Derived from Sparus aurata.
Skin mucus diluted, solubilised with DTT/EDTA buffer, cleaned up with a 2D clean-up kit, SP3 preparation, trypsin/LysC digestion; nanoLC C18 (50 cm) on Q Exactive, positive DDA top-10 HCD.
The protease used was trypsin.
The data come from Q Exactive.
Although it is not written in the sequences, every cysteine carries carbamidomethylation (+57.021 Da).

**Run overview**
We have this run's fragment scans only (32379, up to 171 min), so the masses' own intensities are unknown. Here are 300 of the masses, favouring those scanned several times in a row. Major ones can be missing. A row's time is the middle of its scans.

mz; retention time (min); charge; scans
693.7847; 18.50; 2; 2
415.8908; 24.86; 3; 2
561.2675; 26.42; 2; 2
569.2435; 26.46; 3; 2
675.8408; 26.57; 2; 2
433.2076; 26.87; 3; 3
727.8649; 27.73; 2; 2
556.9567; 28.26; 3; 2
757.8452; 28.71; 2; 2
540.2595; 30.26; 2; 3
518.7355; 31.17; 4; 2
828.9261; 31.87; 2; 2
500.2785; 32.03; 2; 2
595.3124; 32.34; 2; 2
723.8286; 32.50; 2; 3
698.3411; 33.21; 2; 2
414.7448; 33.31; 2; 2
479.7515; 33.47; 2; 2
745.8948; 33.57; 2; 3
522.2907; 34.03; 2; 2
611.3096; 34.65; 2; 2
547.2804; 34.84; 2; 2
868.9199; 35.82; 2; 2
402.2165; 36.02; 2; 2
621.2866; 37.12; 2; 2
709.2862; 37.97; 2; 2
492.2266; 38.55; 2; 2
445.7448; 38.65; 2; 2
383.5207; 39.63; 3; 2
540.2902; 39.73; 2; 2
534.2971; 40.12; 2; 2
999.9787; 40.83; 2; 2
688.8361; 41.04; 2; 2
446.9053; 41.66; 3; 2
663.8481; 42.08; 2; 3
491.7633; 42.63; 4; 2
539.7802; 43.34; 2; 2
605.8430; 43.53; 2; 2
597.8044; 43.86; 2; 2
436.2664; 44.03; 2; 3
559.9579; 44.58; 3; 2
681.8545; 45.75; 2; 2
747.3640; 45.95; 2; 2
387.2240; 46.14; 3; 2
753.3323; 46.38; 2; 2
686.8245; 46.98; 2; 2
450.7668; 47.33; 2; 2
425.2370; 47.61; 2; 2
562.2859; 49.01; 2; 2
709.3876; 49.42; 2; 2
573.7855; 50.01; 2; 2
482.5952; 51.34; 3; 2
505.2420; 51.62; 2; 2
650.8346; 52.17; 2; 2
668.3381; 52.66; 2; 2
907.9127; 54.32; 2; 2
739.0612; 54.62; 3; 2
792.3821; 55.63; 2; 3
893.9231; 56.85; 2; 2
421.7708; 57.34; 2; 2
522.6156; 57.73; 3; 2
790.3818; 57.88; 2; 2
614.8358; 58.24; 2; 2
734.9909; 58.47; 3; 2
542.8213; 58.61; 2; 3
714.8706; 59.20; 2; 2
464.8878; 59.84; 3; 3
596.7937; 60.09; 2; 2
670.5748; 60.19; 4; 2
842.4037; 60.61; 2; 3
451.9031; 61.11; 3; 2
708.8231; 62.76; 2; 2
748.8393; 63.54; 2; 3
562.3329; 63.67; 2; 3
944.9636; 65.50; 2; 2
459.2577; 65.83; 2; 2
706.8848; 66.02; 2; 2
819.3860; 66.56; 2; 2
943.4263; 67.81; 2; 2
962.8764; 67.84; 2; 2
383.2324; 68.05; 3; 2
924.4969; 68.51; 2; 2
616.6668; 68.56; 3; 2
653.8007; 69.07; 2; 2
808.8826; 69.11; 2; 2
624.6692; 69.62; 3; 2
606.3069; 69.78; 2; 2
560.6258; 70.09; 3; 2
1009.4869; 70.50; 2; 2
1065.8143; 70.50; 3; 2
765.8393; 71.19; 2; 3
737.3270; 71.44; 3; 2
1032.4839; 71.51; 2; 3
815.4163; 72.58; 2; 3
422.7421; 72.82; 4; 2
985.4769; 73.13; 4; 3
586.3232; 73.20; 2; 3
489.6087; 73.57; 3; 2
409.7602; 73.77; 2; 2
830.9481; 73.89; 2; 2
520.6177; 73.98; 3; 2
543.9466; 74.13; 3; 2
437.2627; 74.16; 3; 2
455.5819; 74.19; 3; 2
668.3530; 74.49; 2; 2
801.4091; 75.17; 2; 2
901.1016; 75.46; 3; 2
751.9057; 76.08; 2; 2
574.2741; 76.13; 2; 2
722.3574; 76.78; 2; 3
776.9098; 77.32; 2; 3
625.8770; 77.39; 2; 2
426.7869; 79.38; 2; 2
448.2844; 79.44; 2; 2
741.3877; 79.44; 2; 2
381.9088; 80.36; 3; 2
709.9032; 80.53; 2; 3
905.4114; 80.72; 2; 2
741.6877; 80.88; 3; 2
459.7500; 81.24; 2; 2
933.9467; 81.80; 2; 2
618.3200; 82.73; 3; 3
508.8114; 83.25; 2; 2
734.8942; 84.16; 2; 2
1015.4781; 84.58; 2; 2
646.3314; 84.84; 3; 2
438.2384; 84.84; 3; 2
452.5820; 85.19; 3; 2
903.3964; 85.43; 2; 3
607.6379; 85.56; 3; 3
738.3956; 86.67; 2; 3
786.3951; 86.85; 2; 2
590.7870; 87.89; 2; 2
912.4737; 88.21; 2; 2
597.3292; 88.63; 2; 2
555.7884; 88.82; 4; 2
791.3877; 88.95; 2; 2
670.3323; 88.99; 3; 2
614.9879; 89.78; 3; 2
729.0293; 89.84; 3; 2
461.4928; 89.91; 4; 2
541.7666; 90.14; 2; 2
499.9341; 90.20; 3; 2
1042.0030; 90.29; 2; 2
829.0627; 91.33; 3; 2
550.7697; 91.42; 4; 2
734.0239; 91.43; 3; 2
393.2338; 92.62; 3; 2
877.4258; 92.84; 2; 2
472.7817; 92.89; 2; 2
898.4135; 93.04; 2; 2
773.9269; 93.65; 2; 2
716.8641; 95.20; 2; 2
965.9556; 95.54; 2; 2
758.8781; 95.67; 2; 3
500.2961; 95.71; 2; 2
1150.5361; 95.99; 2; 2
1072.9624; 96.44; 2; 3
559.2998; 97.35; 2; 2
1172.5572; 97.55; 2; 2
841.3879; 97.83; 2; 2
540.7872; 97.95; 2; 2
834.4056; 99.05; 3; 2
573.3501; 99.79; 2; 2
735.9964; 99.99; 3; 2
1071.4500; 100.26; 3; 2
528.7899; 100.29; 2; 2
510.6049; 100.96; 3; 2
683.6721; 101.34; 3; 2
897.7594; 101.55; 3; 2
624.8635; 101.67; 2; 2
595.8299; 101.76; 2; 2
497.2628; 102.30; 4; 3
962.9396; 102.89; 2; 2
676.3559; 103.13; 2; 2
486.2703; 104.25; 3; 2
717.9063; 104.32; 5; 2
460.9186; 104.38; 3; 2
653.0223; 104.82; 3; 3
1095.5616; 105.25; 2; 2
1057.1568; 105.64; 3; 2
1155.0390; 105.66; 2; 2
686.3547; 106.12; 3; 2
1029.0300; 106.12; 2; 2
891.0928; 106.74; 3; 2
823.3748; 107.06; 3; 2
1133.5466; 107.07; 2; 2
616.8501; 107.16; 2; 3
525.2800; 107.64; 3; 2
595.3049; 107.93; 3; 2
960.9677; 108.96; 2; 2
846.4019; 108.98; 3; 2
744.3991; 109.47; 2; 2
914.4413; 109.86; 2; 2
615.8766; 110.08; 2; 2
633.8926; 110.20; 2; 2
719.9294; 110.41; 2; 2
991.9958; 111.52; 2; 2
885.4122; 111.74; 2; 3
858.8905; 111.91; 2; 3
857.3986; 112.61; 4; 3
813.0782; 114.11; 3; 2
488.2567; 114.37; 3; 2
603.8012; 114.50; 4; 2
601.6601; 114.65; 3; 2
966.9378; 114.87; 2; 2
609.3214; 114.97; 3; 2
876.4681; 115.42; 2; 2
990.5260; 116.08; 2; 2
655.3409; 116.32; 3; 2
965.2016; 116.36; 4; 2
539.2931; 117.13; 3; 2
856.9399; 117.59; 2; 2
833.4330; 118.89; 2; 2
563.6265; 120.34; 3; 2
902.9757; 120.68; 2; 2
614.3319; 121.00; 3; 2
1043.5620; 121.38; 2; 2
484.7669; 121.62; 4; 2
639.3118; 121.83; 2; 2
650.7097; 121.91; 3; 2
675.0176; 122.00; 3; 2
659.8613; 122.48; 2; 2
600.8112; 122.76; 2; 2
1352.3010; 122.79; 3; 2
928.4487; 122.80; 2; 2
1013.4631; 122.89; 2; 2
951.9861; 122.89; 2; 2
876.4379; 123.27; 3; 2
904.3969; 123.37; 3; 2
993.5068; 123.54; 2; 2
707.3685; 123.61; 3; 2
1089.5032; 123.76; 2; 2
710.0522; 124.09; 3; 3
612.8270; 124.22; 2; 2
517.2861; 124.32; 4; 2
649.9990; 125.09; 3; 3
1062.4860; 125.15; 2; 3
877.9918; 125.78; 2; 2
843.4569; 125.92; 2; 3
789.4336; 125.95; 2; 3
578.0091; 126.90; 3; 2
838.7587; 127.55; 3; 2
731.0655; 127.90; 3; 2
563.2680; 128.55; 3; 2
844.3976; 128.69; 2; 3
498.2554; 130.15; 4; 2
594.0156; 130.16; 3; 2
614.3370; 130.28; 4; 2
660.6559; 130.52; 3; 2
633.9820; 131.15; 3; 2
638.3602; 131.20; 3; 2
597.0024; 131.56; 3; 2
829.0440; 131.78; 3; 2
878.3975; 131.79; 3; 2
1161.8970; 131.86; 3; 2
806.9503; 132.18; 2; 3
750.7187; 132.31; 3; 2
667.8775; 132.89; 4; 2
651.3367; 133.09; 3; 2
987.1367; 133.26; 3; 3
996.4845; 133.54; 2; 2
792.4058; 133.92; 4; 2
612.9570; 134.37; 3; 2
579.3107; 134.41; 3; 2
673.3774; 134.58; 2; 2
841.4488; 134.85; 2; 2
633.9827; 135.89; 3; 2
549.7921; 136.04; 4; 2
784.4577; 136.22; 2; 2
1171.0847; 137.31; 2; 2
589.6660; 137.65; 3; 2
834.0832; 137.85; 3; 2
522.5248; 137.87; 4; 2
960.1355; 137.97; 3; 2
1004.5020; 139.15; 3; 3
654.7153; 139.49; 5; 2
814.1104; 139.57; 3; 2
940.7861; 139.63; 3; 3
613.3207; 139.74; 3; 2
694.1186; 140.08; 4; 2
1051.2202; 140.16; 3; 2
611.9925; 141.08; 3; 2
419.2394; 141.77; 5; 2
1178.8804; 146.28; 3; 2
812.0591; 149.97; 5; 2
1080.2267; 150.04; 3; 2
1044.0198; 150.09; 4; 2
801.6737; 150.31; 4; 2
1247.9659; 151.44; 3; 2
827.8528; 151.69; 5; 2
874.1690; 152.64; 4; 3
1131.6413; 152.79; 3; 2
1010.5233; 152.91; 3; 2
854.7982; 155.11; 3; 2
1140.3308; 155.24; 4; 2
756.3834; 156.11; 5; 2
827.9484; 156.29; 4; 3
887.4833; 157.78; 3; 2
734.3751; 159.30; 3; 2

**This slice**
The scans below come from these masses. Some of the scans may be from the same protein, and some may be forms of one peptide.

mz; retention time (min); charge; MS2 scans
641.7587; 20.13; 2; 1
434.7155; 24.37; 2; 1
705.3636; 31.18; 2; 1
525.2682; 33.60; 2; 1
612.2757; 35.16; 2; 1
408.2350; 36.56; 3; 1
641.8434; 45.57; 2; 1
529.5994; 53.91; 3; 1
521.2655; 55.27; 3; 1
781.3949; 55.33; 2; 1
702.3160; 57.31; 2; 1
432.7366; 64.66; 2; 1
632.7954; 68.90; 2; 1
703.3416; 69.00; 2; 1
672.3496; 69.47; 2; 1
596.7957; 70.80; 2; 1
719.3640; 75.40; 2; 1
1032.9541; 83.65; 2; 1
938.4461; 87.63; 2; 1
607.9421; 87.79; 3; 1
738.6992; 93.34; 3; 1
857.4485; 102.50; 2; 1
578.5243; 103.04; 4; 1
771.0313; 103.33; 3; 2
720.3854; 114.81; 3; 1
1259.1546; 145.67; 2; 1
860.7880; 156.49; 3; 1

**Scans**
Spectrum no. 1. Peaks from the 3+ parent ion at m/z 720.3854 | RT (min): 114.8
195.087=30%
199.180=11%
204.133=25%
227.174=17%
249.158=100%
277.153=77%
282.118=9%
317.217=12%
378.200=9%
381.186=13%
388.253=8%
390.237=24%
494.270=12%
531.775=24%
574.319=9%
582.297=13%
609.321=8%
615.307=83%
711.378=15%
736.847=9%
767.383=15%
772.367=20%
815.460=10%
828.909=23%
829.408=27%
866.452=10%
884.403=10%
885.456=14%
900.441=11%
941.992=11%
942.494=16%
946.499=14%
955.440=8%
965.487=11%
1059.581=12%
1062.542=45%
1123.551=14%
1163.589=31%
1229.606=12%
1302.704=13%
Plausible peptides:
  YLLLLAAGDPREEVSGEAQK | very likely
Fragment annotation: 249.158 [a2], 615.307 [y11++], 277.153 [b2], 829.408 [y8-H2O], 390.237 [b3], 828.909 [y16++], 772.367 [y15++], 227.174 [int(LL)], 942.494 [y18++ 13C], 885.456 [y17++], 1229.606 [y11], 199.180 [int(LL-CO)], 941.992 [y18++], 736.847 [y14++]

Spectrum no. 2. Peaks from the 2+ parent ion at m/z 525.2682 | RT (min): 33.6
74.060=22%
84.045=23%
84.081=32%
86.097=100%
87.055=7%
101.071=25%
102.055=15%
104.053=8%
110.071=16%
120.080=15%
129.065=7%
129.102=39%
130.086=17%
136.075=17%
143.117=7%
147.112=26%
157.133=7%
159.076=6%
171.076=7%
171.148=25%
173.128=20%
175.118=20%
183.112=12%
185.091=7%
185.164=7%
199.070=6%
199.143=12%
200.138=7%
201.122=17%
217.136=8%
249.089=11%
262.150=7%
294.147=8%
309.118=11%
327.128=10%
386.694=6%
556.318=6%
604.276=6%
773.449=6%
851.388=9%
Plausible peptides:
  VVLDSMGNSK | toss-up
Fragment annotation: 86.097 [immonium L/I], 129.102 [y1-H2O], 84.081 [immonium K-NH3], 147.112 [y1], 171.148 [a2], 130.086 [y1-NH3], 199.143 [b2], 851.388 [y8], 104.053 [immonium M], 87.055 [immonium N]

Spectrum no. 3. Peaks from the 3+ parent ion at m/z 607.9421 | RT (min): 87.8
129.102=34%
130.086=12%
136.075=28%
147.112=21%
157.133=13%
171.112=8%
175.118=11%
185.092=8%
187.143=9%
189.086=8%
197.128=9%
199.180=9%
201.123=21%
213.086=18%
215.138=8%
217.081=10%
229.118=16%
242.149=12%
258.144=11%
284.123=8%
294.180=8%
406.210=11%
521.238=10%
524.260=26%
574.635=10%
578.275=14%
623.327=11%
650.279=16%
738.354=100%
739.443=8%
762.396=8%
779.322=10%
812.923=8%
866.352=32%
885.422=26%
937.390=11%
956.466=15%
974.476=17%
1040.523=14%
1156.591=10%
Plausible peptides:
  RFGYVDFASEEDMQK | near certain
Fragment annotation: 738.354 [b6], 129.102 [y1-H2O], 866.352 [y7], 136.075 [immonium Y], 885.422 [b7], 524.260 [b4], 147.112 [y1], 650.279 [y5], 956.466 [b8], 130.086 [y1-NH3], 937.390 [y8], 258.144 [y2-NH3], 406.210 [y3], 623.327 [b5], 217.081 [int(SE)], 779.322 [y6], 521.238 [y4], 189.086 [int(SE-CO)]

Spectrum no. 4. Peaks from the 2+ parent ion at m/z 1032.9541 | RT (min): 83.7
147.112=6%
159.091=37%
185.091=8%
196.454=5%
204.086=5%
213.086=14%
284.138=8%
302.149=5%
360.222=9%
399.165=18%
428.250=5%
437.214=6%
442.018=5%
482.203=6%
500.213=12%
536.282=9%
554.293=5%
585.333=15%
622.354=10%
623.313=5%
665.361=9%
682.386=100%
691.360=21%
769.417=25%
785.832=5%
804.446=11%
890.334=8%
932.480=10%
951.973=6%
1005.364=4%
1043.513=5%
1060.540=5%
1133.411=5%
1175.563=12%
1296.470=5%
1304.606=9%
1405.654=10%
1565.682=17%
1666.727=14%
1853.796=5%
Plausible peptides:
  DPWTCTEDQYSPPQNVK | near certain
Fragment annotation: 682.386 [y6], 159.091 [immonium W], 769.417 [y7], 399.165 [b3], 1565.682 [y13], 585.333 [y5], 213.086 [b2], 1666.727 [y14], 500.213 [b4], 1175.563 [y10], 1405.654 [y12], 932.480 [y8], 536.282 [int(PPQNV)], 1304.606 [y11], 665.361 [y6-NH3], 360.222 [y3], 284.138 [int(PW)], 185.091 [a2], 890.334 [b7], 147.112 [y1], 482.203 [b4-H2O], 437.214 [int(PPQN)], 1060.540 [y9], 1296.470 [b10], 1133.411 [b9], 1043.513 [y9-NH3], 1005.364 [b8]

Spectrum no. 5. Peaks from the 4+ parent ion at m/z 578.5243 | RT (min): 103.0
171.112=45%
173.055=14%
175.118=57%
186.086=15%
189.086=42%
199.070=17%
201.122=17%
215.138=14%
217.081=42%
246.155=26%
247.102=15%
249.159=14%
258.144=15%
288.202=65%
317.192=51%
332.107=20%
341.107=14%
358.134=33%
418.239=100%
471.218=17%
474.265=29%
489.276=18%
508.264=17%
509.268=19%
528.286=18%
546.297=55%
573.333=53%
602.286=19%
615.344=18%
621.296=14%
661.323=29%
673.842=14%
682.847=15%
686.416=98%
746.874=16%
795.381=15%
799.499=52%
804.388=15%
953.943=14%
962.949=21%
Plausible peptides:
  GLSEDTTDQTLRDAFDGATAAR | near certain
Fragment annotation: 418.239 [y4], 175.118 [y1], 546.297 [y6], 317.192 [y3], 171.112 [b2], 217.081 [int(SE)], 189.086 [int(SE-CO)], 661.323 [y7], 246.155 [y2], 962.949 [y18++], 332.107 [int(SED)], 528.286 [y6-H2O], 489.276 [y5], 199.070 [int(SE-H2O)], 201.122 [int(LS)], 746.874 [y14++], 682.847 [y13++], 795.381 [y15-H2O++], 804.388 [y15++], 258.144 [b3], 173.055 [int(DG)], 953.943 [y18-H2O++], 673.842 [y13-H2O++], 215.138 [int(TL)]

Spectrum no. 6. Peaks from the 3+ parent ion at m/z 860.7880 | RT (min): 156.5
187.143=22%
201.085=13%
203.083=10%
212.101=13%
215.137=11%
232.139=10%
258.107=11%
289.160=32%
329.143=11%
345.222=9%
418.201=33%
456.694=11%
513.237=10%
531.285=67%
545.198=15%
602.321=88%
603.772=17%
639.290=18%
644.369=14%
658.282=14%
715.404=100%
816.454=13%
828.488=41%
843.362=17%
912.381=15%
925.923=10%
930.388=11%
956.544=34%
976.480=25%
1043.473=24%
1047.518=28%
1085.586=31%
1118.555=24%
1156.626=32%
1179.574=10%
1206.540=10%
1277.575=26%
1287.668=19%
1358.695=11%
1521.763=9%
Plausible peptides:
  TIGSFLDSSSALLAVAACTALGEIGR | very likely
Fragment annotation: 715.404 [y7], 531.285 [y5], 1047.518 [y10], 976.480 [y9], 1118.555 [y11], 187.143 [a2], 644.369 [y6], 816.454 [y8], 215.137 [b2], 1179.574 [b12], 232.139 [y2], 345.222 [y3]

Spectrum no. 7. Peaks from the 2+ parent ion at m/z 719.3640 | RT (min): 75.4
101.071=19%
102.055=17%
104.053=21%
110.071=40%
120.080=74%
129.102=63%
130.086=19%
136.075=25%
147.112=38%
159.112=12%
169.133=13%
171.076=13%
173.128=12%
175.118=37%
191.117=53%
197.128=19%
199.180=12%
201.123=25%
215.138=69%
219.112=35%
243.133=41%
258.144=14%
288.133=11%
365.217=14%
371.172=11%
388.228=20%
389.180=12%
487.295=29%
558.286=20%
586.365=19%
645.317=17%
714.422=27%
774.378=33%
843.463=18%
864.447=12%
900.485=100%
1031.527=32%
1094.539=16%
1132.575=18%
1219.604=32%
Plausible peptides:
  AFSTMGEQVVNVR | near certain
Fragment annotation: 900.485 [y8], 120.080 [immonium F], 191.117 [a2], 175.118 [y1], 219.112 [b2], 1219.604 [y11], 1031.527 [y9], 487.295 [y4], 714.422 [y6], 104.053 [immonium M], 388.228 [y3], 101.071 [immonium Q], 586.365 [y5], 843.463 [y7], 1132.575 [y10], 102.055 [immonium E], 389.180 [b4-H2O], 288.133 [b3-H2O]

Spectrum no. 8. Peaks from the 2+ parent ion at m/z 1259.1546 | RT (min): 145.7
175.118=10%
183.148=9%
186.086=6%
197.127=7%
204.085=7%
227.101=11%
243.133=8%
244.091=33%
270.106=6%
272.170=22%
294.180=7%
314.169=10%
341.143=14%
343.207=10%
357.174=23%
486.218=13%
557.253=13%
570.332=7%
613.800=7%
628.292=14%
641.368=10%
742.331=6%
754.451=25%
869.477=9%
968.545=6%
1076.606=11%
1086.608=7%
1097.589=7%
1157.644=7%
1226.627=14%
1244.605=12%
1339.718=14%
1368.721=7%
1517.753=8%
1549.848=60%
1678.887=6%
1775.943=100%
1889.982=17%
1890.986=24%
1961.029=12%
Plausible peptides:
  DQLEAANPEPIIEEVDLANLAPR | very likely
Fragment annotation: 1775.943 [y16], 1549.848 [y14], 244.091 [b2], 754.451 [y7], 1890.986 [y17 13C], 357.174 [b3], 272.170 [y2], 1889.982 [y17], 1226.627 [y11], 341.143 [int(NPE)], 1339.718 [y12], 628.292 [b6], 486.218 [b4], 557.253 [b5], 1961.029 [y18], 227.101 [int(PE)], 641.368 [y6], 314.169 [int(LEA)], 175.118 [y1], 343.207 [y3], 869.477 [y8], 243.133 [int(LE)], 570.332 [y5], 1097.589 [y10], 968.545 [y9], 742.331 [b7], 186.086 [int(AN)], 1678.887 [y15]

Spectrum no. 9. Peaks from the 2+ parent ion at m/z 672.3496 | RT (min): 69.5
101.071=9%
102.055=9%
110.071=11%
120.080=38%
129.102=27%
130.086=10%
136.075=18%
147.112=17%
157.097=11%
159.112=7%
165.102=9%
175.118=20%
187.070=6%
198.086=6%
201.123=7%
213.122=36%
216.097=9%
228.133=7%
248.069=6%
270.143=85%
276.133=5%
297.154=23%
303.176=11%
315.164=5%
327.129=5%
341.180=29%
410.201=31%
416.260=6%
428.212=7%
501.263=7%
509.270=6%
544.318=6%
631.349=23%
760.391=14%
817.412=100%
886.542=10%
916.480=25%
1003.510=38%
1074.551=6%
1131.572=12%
Plausible peptides:
  (ac)-AVGASVGESQLQR | near certain
Fragment annotation: 817.412 [y7], 270.143 [b3], 1003.510 [y9], 213.122 [b2], 410.201 [b5-H2O], 341.180 [b4], 129.102 [int(VG-CO)], 916.480 [y8], 631.349 [y5], 175.118 [y1], 760.391 [y6], 1131.572 [y11], 157.097 [int(VG)], 303.176 [y2], 216.097 [int(SQ)], 101.071 [immonium Q], 102.055 [immonium E], 228.133 [int(VGA)], 428.212 [b5], 509.270 [b6-H2O], 416.260 [y3], 544.318 [y4], 1074.551 [y10], 198.086 [int(SQ-H2O)], 187.070 [int(GE)], 315.164 [int(VGAS)]

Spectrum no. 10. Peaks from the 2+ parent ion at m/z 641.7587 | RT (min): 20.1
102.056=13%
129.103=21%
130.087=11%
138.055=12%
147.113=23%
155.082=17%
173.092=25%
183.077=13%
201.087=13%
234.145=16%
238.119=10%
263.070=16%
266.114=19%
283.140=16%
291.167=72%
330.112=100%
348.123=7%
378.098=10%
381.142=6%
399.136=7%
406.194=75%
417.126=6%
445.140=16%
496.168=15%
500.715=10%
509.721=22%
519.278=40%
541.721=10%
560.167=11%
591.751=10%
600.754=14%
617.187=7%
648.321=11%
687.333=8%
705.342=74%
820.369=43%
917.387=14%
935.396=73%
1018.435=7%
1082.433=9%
Plausible peptides:
  EAM(ox)DDGEIDGSK | near certain
Fragment annotation: 330.112 [b3-H2O], 406.194 [y4], 705.342 [y7], 935.396 [y9], 291.167 [y3], 820.369 [y8], 519.278 [y5], 173.092 [a2], 147.113 [y1], 509.721 [y10-CH4SO++], 129.103 [y1-H2O], 234.145 [y2], 263.070 [int(M(ox)D)], 445.140 [b4-H2O], 917.387 [y9-H2O], 183.077 [b2-H2O], 102.056 [a1], 201.087 [b2], 560.167 [b5-H2O], 648.321 [y6], 130.087 [y1-NH3], 378.098 [int(M(ox)DD)], 541.721 [y10++], 1082.433 [y10], 687.333 [y7-H2O], 1018.435 [y10-CH4SO], 617.187 [b6-H2O], 348.123 [b3], 417.126 [int(DDGE)]

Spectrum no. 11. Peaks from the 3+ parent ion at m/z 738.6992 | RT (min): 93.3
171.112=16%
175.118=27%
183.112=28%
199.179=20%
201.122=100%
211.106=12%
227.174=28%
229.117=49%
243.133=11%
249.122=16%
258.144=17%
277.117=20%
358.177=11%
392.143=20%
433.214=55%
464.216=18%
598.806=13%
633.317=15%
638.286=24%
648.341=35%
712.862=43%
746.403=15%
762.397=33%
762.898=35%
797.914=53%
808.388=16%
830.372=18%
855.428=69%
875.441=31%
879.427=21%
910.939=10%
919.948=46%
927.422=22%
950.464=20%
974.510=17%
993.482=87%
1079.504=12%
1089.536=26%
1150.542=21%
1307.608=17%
Plausible peptides:
  EVFEDAVEVRLPPGQN(deam)GSNR | very likely
Fragment annotation: 201.122 [a2], 993.482 [y18++], 855.428 [y16++], 433.214 [y4], 797.914 [y15++], 229.117 [b2], 919.948 [b17++], 712.862 [y13++], 762.898 [y14++ 13C], 648.341 [y12++], 762.397 [y14++], 175.118 [y1], 927.422 [y9], 277.117 [int(FE)], 392.143 [int(FED)], 830.372 [y8], 464.216 [y9++], 171.112 [int(AV)], 249.122 [int(FE-CO)], 598.806 [y11++], 211.106 [b2-H2O], 358.177 [b3-H2O], 910.939 [b17-H2O++]

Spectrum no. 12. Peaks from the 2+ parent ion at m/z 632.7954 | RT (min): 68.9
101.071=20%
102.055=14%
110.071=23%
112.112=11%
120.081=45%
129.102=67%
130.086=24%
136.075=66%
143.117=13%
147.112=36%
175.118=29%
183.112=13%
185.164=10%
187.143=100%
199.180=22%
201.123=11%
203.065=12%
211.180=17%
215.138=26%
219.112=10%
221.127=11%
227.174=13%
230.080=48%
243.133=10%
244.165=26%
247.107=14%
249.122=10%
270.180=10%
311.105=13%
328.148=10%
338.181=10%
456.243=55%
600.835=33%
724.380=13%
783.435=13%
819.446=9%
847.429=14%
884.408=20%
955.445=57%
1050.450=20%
Plausible peptides:
  TLGDSGFMPPDK | very likely
Fragment annotation: 187.143 [a2], 129.102 [y1-H2O], 456.243 [y4], 120.081 [immonium F], 147.112 [y1], 215.138 [b2], 244.165 [a3], 130.086 [y1-NH3], 1050.450 [y10]

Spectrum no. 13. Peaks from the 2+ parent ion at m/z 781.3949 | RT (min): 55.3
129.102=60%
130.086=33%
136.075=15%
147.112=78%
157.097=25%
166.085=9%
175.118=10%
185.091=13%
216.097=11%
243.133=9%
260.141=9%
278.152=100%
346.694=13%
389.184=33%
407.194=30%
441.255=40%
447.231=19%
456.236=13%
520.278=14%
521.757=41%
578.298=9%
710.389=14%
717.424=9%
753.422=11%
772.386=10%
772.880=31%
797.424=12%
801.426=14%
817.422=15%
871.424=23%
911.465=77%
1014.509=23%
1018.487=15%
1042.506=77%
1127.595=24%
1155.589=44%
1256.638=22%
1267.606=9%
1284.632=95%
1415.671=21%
Plausible peptides:
  RGVQPTASNMLEMK | near certain
Fragment annotation: 278.152 [y2], 1284.632 [b12], 147.112 [y1], 911.465 [b9], 1042.506 [b10], 129.102 [y1-H2O], 1155.589 [b11], 521.757 [b10++], 441.255 [b4], 130.086 [y1-NH3], 389.184 [y3-H2O], 772.880 [p-NH3++], 407.194 [y3], 157.097 [int(GV)], 1127.595 [a11], 1014.509 [a10], 1256.638 [a12], 1415.671 [b13], 447.231 [b9-H2O++], 710.389 [b7], 520.278 [y4], 456.236 [b9++], 346.694 [b7-H2O++], 797.424 [b8], 772.386 [p-H2O++], 243.133 [int(LE)], 1267.606 [b12-NH3], 260.141 [y2-H2O], 578.298 [b11++]

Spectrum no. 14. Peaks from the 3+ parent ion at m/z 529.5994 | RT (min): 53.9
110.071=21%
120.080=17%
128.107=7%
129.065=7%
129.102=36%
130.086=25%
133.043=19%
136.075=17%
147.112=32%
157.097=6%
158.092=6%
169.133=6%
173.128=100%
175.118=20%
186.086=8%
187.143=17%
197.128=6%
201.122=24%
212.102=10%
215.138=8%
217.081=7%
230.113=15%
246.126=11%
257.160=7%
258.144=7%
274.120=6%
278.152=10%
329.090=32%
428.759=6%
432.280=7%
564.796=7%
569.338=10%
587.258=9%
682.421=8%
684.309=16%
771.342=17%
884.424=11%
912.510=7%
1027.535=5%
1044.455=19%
Plausible peptides:
  QGCLTDTELHTALK | near certain
Fragment annotation: 129.102 [y1-H2O], 329.090 [b3-NH3], 147.112 [y1], 130.086 [y1-NH3], 110.071 [immonium H], 133.043 [immonium C(cam)], 569.338 [y5], 186.086 [b2], 682.421 [y6], 432.280 [y4], 912.510 [y8], 564.796 [y10++], 158.092 [a2], 1027.535 [y9]

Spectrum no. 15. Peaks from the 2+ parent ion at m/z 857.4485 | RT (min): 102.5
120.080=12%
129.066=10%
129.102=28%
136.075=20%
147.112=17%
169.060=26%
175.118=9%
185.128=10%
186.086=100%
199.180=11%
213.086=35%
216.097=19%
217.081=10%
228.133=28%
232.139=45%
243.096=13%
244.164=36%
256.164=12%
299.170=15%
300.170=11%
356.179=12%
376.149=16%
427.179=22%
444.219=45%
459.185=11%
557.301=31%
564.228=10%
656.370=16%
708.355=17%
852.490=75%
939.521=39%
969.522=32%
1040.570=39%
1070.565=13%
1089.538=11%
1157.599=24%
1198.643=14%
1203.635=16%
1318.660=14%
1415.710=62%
Plausible peptides:
  GQLPDYTSPVVLPDGR | very likely
Fragment annotation: 186.086 [b2], 852.490 [y8], 1415.710 [y13], 232.139 [y2], 444.219 [y4], 939.521 [y9], 1040.570 [y10], 213.086 [int(PD)], 557.301 [y5], 169.060 [b2-NH3], 136.075 [immonium Y], 708.355 [y13++], 656.370 [y6], 376.149 [int(PDY)], 1203.635 [y11], 299.170 [b3], 1318.660 [y12], 564.228 [int(PDYTS)], 175.118 [y1]

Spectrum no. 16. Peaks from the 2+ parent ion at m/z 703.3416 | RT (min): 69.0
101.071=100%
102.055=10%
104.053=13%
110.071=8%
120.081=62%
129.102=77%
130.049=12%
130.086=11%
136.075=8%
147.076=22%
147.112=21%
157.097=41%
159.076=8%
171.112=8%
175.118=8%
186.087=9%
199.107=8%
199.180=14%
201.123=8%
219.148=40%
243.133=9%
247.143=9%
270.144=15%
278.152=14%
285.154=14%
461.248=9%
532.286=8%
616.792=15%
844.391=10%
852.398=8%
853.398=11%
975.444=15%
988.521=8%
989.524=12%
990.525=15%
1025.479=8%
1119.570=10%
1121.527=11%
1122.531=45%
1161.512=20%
Relative to scan 13, this peptide measures about 156.11 Da lighter. Recurring here: that scan's y1 and y2. Moved by the same mass: that scan's b4 to 285.154 (b3 here).
Plausible peptides:
  GVQPTASNMLEMK | very likely
Fragment annotation: 101.071 [immonium Q], 129.102 [a2], 157.097 [b2], 147.112 [y1], 270.144 [int(PTA)], 285.154 [b3], 278.152 [y2], 104.053 [immonium M], 130.086 [y1-NH3], 1121.527 [y10], 102.055 [immonium E], 852.398 [y7]

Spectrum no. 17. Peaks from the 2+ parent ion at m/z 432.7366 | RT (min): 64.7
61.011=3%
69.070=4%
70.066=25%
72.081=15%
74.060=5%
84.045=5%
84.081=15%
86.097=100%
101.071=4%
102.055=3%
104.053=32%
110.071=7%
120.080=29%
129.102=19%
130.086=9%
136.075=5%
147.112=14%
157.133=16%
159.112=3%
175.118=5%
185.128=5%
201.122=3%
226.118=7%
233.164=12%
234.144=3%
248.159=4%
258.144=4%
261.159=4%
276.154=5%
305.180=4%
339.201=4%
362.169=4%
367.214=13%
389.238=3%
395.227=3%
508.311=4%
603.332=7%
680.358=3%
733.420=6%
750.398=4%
Plausible peptides:
  MPQLFTK | near certain
Fragment annotation: 86.097 [immonium L/I], 104.053 [immonium M], 120.080 [immonium F], 70.066 [immonium P], 129.102 [y1-H2O], 84.081 [immonium K-NH3], 147.112 [y1], 367.214 [y6++], 233.164 [int(LF-CO)], 130.086 [y1-NH3], 226.118 [int(PQ)], 733.420 [y6], 74.060 [immonium T], 84.045 [immonium Q-NH3], 261.159 [int(LF)], 508.311 [y4], 101.071 [immonium Q], 248.159 [y2], 339.201 [int(PQL)], 395.227 [y3]

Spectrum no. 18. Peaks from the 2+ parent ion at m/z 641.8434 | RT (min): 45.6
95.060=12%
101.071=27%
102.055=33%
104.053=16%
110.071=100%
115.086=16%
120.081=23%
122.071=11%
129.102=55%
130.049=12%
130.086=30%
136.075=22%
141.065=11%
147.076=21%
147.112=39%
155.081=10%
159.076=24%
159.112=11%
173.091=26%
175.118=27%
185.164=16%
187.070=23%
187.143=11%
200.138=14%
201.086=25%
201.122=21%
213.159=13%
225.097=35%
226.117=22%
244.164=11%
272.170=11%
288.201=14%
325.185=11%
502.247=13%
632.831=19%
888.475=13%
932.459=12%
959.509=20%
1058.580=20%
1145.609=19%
Plausible peptides:
  HSVATAADLELR | near certain
Fragment annotation: 110.071 [immonium H], 225.097 [b2], 102.055 [immonium E], 175.118 [y1], 1058.580 [y10], 959.509 [y9], 1145.609 [y11], 632.831 [p-H2O++], 288.201 [y2], 888.475 [y8]

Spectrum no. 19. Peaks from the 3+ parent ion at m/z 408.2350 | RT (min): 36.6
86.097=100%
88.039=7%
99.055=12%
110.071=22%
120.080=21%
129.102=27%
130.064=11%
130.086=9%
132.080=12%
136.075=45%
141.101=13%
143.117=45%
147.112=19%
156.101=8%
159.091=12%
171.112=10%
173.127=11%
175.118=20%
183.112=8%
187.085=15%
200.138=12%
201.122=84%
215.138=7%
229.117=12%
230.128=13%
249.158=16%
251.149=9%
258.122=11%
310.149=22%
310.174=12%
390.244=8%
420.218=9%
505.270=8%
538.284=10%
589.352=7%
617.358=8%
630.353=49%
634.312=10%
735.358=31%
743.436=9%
Plausible peptides:
  AVATHLPLASSR | very likely
Fragment annotation: 86.097 [immonium L/I], 630.353 [y6], 143.117 [a2], 310.149 [int(ATH)], 110.071 [immonium H], 175.118 [y1], 171.112 [b2], 420.218 [y4], 743.436 [y7]
Probably co-isolated: DIAWTEDSKR (3+, m/z 407.53): 229.117 [b2], 390.244 [y3], 505.270 [y4], 634.312 [y5], 735.358 [y6]

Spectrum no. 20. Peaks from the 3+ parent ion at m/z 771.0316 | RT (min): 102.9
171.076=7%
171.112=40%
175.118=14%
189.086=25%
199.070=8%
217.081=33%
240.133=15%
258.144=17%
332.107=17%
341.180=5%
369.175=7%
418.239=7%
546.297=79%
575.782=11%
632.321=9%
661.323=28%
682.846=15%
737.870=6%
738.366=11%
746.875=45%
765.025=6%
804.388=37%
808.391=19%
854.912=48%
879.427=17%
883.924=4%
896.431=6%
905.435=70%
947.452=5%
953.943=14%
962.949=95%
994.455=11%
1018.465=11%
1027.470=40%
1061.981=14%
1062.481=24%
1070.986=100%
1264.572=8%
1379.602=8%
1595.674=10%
Same neutral mass as scan 5, at another charge and at about the same time. The peaks in common include scan 5's y1, y4, y6, y7, y13++, y14++, y15++ and y18++.
Plausible peptides:
  GLSEDTTDQTLRDAFDGATAAR | near certain
Fragment annotation: 1070.986 [y20++], 962.949 [y18++], 546.297 [y6], 905.435 [y17++], 854.912 [y16++], 746.875 [y14++], 171.112 [b2], 1027.470 [y19++], 804.388 [y15++], 217.081 [int(SE)], 661.323 [y7], 189.086 [int(SE-CO)], 1062.481 [y20-NH3++], 808.391 [y8], 332.107 [int(SED)], 258.144 [b3], 879.427 [y9], 682.846 [y13++], 240.133 [b3-H2O], 953.943 [y18-H2O++], 175.118 [y1], 1061.981 [y20-H2O++], 1018.465 [y19-H2O++], 738.366 [y14-NH3++], 994.455 [y10], 575.782 [y11++], 632.321 [y12++], 199.070 [int(SE-H2O)], 369.175 [b4-H2O], 418.239 [y4], 737.870 [y14-H2O++], 896.431 [y17-H2O++], 765.025 [p-H2O+++]

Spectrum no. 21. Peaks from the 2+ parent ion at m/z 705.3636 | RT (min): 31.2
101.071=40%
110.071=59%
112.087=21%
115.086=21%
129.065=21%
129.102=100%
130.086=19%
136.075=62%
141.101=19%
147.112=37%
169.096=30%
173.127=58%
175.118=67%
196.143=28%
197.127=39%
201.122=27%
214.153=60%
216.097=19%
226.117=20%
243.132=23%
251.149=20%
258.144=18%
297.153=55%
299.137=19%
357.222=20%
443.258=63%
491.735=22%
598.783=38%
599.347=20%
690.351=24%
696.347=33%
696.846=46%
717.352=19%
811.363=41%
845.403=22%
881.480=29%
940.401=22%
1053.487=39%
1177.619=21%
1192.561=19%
Plausible peptides:
  SIRLEYSQNSGR | very likely
Fragment annotation: 175.118 [y1], 136.075 [immonium Y], 173.127 [a2], 696.846 [p-NH3++], 811.363 [y7], 101.071 [immonium Q], 1053.487 [y9], 696.347 [p-H2O++], 201.122 [b2], 940.401 [y8], 112.087 [immonium R-NH3], 599.347 [b5], 357.222 [b3], 1192.561 [y10-NH3]

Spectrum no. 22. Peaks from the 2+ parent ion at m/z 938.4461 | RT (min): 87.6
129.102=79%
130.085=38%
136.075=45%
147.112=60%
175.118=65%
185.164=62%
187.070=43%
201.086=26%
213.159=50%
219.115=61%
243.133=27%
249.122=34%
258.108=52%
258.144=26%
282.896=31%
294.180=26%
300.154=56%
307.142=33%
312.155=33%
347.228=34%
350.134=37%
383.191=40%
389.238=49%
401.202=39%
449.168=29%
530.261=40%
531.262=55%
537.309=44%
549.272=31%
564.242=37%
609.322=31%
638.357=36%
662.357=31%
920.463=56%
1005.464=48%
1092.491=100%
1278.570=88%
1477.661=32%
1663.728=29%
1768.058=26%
Plausible peptides:
  VIGEAQWSAEQLEQCK | near certain
Fragment annotation: 1092.491 [y9], 1278.570 [y10], 129.102 [y1-H2O], 185.164 [a2], 147.112 [y1], 300.154 [int(IGE)], 258.108 [int(GEA)], 213.159 [b2], 1005.464 [y8], 130.085 [y1-NH3], 564.242 [y4], 307.142 [y2], 1477.661 [y12], 1663.728 [y14]

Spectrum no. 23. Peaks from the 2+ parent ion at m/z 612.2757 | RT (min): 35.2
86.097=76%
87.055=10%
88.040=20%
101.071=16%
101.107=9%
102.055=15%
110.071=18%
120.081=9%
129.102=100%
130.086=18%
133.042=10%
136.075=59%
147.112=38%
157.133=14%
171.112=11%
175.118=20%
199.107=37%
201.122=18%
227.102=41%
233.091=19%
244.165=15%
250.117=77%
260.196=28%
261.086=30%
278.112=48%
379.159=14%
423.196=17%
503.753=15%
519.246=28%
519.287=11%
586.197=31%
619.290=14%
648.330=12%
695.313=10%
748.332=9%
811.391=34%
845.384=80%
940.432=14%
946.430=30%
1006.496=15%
Plausible peptides:
  NYTPEDEDLK | near certain
Fragment annotation: 129.102 [y1-H2O], 845.384 [y7], 250.117 [a2], 86.097 [immonium L/I], 136.075 [immonium Y], 278.112 [b2], 227.102 [int(PE)], 147.112 [y1], 199.107 [int(TP)], 586.197 [int(PEDED)], 946.430 [y8], 261.086 [b2-NH3], 260.196 [y2], 88.040 [immonium D], 130.086 [y1-NH3], 423.196 [y7++], 102.055 [immonium E], 379.159 [b3], 619.290 [y5], 171.112 [int(TP-CO)], 87.055 [a1], 101.107 [immonium K], 748.332 [y6]

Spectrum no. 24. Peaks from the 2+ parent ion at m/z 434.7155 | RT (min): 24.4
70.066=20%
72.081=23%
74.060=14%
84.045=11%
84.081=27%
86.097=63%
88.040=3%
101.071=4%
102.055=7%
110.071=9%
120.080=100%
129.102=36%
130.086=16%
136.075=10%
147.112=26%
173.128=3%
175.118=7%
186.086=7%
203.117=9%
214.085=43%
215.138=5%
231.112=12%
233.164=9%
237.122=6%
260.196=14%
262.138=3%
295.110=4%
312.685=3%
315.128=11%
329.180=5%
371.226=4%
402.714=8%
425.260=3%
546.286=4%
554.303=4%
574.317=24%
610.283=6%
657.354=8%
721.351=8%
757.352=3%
Plausible peptides:
  FM(ox)GQELK | near certain
Fragment annotation: 120.080 [immonium F], 86.097 [immonium L/I], 129.102 [y1-H2O], 84.081 [immonium K-NH3], 147.112 [y1], 574.317 [y5], 130.086 [y1-NH3], 260.196 [y2], 231.112 [b2-CH4SO], 315.128 [int(GQE)], 84.045 [immonium E-H2O], 402.714 [p-CH4SO++], 657.354 [y6-CH4SO], 721.351 [y6], 102.055 [immonium E], 186.086 [int(GQ)], 295.110 [b2], 101.071 [immonium Q], 371.226 [y3-H2O]

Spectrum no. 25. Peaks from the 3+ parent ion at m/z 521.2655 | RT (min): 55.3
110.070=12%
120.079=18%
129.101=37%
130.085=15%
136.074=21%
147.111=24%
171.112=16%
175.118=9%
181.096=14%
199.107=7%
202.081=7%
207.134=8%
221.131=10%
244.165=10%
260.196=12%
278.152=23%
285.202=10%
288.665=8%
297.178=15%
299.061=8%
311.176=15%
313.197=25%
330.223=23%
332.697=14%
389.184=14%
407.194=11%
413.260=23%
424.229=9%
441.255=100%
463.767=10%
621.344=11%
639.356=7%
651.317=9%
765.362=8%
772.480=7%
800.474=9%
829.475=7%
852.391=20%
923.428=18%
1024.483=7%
Same neutral mass as scan 13, in a different charge state and at about the same time. Recurring here: that scan's b4, y1, y2 and y3.
Plausible peptides:
  RGVQPTASNMLEMK | near certain
Fragment annotation: 441.255 [b4], 129.101 [y1-H2O], 313.197 [b3], 147.111 [y1], 413.260 [a4], 278.152 [y2], 852.391 [y7], 923.428 [y8], 171.112 [int(PT-CO)], 311.176 [b6-H2O++], 130.085 [y1-NH3], 181.096 [int(PT-H2O)], 389.184 [y3-H2O], 407.194 [y3], 621.344 [b6-H2O], 285.202 [a3], 221.131 [b4++], 651.317 [y5], 424.229 [b4-NH3], 765.362 [y6], 1024.483 [y9], 199.107 [int(PT)], 202.081 [int(SN)], 639.356 [b6]

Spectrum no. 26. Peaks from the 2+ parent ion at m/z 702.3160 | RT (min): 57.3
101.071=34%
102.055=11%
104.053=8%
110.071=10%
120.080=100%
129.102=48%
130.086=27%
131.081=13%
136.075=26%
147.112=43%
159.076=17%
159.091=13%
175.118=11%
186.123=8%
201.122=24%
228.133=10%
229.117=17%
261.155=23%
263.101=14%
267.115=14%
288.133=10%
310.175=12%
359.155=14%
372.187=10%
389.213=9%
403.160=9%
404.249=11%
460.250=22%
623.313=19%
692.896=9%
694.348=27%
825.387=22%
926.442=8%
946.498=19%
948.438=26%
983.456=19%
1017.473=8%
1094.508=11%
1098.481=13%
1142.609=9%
Plausible peptides:
  GTFDGTMAYAQNK | near certain
Fragment annotation: 120.080 [immonium F], 129.102 [y1-H2O], 147.112 [y1], 101.071 [immonium Q], 130.086 [y1-NH3], 694.348 [y6], 136.075 [immonium Y], 261.155 [y2], 460.250 [y4], 825.387 [y7], 983.456 [y9], 623.313 [y5], 159.076 [b2], 263.101 [int(FD)], 131.081 [a2], 1098.481 [y10], 372.187 [y3-NH3], 288.133 [b3-H2O], 389.213 [y3], 403.160 [b4-H2O], 926.442 [y8], 104.053 [immonium M]

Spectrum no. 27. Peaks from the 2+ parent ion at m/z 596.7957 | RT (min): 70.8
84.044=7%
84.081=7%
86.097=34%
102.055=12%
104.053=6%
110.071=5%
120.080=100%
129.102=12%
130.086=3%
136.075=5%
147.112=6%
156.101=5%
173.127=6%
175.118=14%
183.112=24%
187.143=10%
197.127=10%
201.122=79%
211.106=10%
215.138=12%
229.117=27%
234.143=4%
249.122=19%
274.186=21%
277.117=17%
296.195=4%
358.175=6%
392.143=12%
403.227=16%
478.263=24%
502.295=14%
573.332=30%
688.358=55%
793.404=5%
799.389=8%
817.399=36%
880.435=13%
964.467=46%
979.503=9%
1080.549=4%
Plausible peptides:
  EVFEDAVEVR | near certain
Fragment annotation: 120.080 [immonium F], 201.122 [a2], 688.358 [y6], 964.467 [y8], 817.399 [y7], 573.332 [y5], 229.117 [b2], 274.186 [y2], 249.122 [int(FE-CO)], 277.117 [int(FE)], 403.227 [y3], 175.118 [y1], 502.295 [y4], 102.055 [a1], 392.143 [int(FED)], 211.106 [b2-H2O], 799.389 [y7-H2O], 84.044 [immonium E-H2O], 358.175 [b3-H2O]

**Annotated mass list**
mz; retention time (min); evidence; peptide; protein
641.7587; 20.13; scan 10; EAM(ox)DDGEIDGSK; ncl
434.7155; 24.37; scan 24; FM(ox)GQELK; ncl
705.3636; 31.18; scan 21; SIRLEYSQNSGR; ncl
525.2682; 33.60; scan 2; VVLDSMGNSK (uncertain); TRNAU1AP, if the peptide is right
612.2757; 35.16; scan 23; NYTPEDEDLK; ccdc12
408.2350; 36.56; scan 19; AVATHLPLASSR; Dehydrogenase/reductase (SDR family) member 12 (A0A671XD22)
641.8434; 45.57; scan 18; HSVATAADLELR; ECPAS
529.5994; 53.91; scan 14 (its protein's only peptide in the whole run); QGCLTDTELHTALK; SETD6 (rests on one peptide)
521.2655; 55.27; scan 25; RGVQPTASNMLEMK; CRISP3
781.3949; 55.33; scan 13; RGVQPTASNMLEMK; CRISP3
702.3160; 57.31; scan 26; GTFDGTMAYAQNK; Dehydrogenase/reductase (SDR family) member 12 (A0A671XD22)
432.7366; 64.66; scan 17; MPQLFTK; ECPAS
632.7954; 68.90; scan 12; TLGDSGFMPPDK; PGAM5
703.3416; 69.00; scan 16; GVQPTASNMLEMK; CRISP3
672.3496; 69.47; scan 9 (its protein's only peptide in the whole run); (ac)-AVGASVGESQLQR; FYCO1 (rests on one peptide)
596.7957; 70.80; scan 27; EVFEDAVEVR; ncl
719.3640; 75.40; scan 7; AFSTMGEQVVNVR; TRNAU1AP
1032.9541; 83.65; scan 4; DPWTCTEDQYSPPQNVK; ECPAS
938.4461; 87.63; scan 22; VIGEAQWSAEQLEQCK; ECPAS
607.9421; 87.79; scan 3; RFGYVDFASEEDMQK; ncl
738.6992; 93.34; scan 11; EVFEDAVEVRLPPGQN(deam)GSNR; ncl
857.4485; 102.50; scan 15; GQLPDYTSPVVLPDGR; DRG1
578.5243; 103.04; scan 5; GLSEDTTDQTLRDAFDGATAAR; ncl
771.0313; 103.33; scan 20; GLSEDTTDQTLRDAFDGATAAR; ncl
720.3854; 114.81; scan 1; YLLLLAAGDPREEVSGEAQK; ECPAS
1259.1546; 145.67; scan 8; DQLEAANPEPIIEEVDLANLAPR; ccdc12
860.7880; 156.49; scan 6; TIGSFLDSSSALLAVAACTALGEIGR; ECPAS

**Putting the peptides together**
- Scans 1, 4, 6, 17, 18 and 22: 6 peptides of Ecm29 proteasome adaptor and scaffold (ECPAS, A0A671YGC5). These scans cover residues 248-263, 293-304, 447-453, 534-553, 815-840 and 936-952 of its 1857 residues.
- Scans 3, 5, 10, 11, 20, 21, 24 and 27: 7 peptides of Nucleolin (ncl, A0A671Z3U5). These scans cover residues 309-323, 332-338, 376-395, 513-524, 541-562 and 591-602 of its 694 residues.
- Scans 8 and 23: 2 peptides of Coiled-coil domain containing 12 (ccdc12, A0A671W636). These scans cover residues 71-80 and 98-120 of its 175 residues.
- Scans 13, 16 and 25: 2 peptides of Cysteine rich secretory protein 3 (CRISP3, A0A671VSM2). These scans cover residues 66-79 of its 251 residues.
- Scans 19 and 26: 2 peptides of Dehydrogenase/reductase (SDR family) member 12 (LOC115591076, A0A671XD22). These scans cover residues 193-205 and 274-285 of its 307 residues.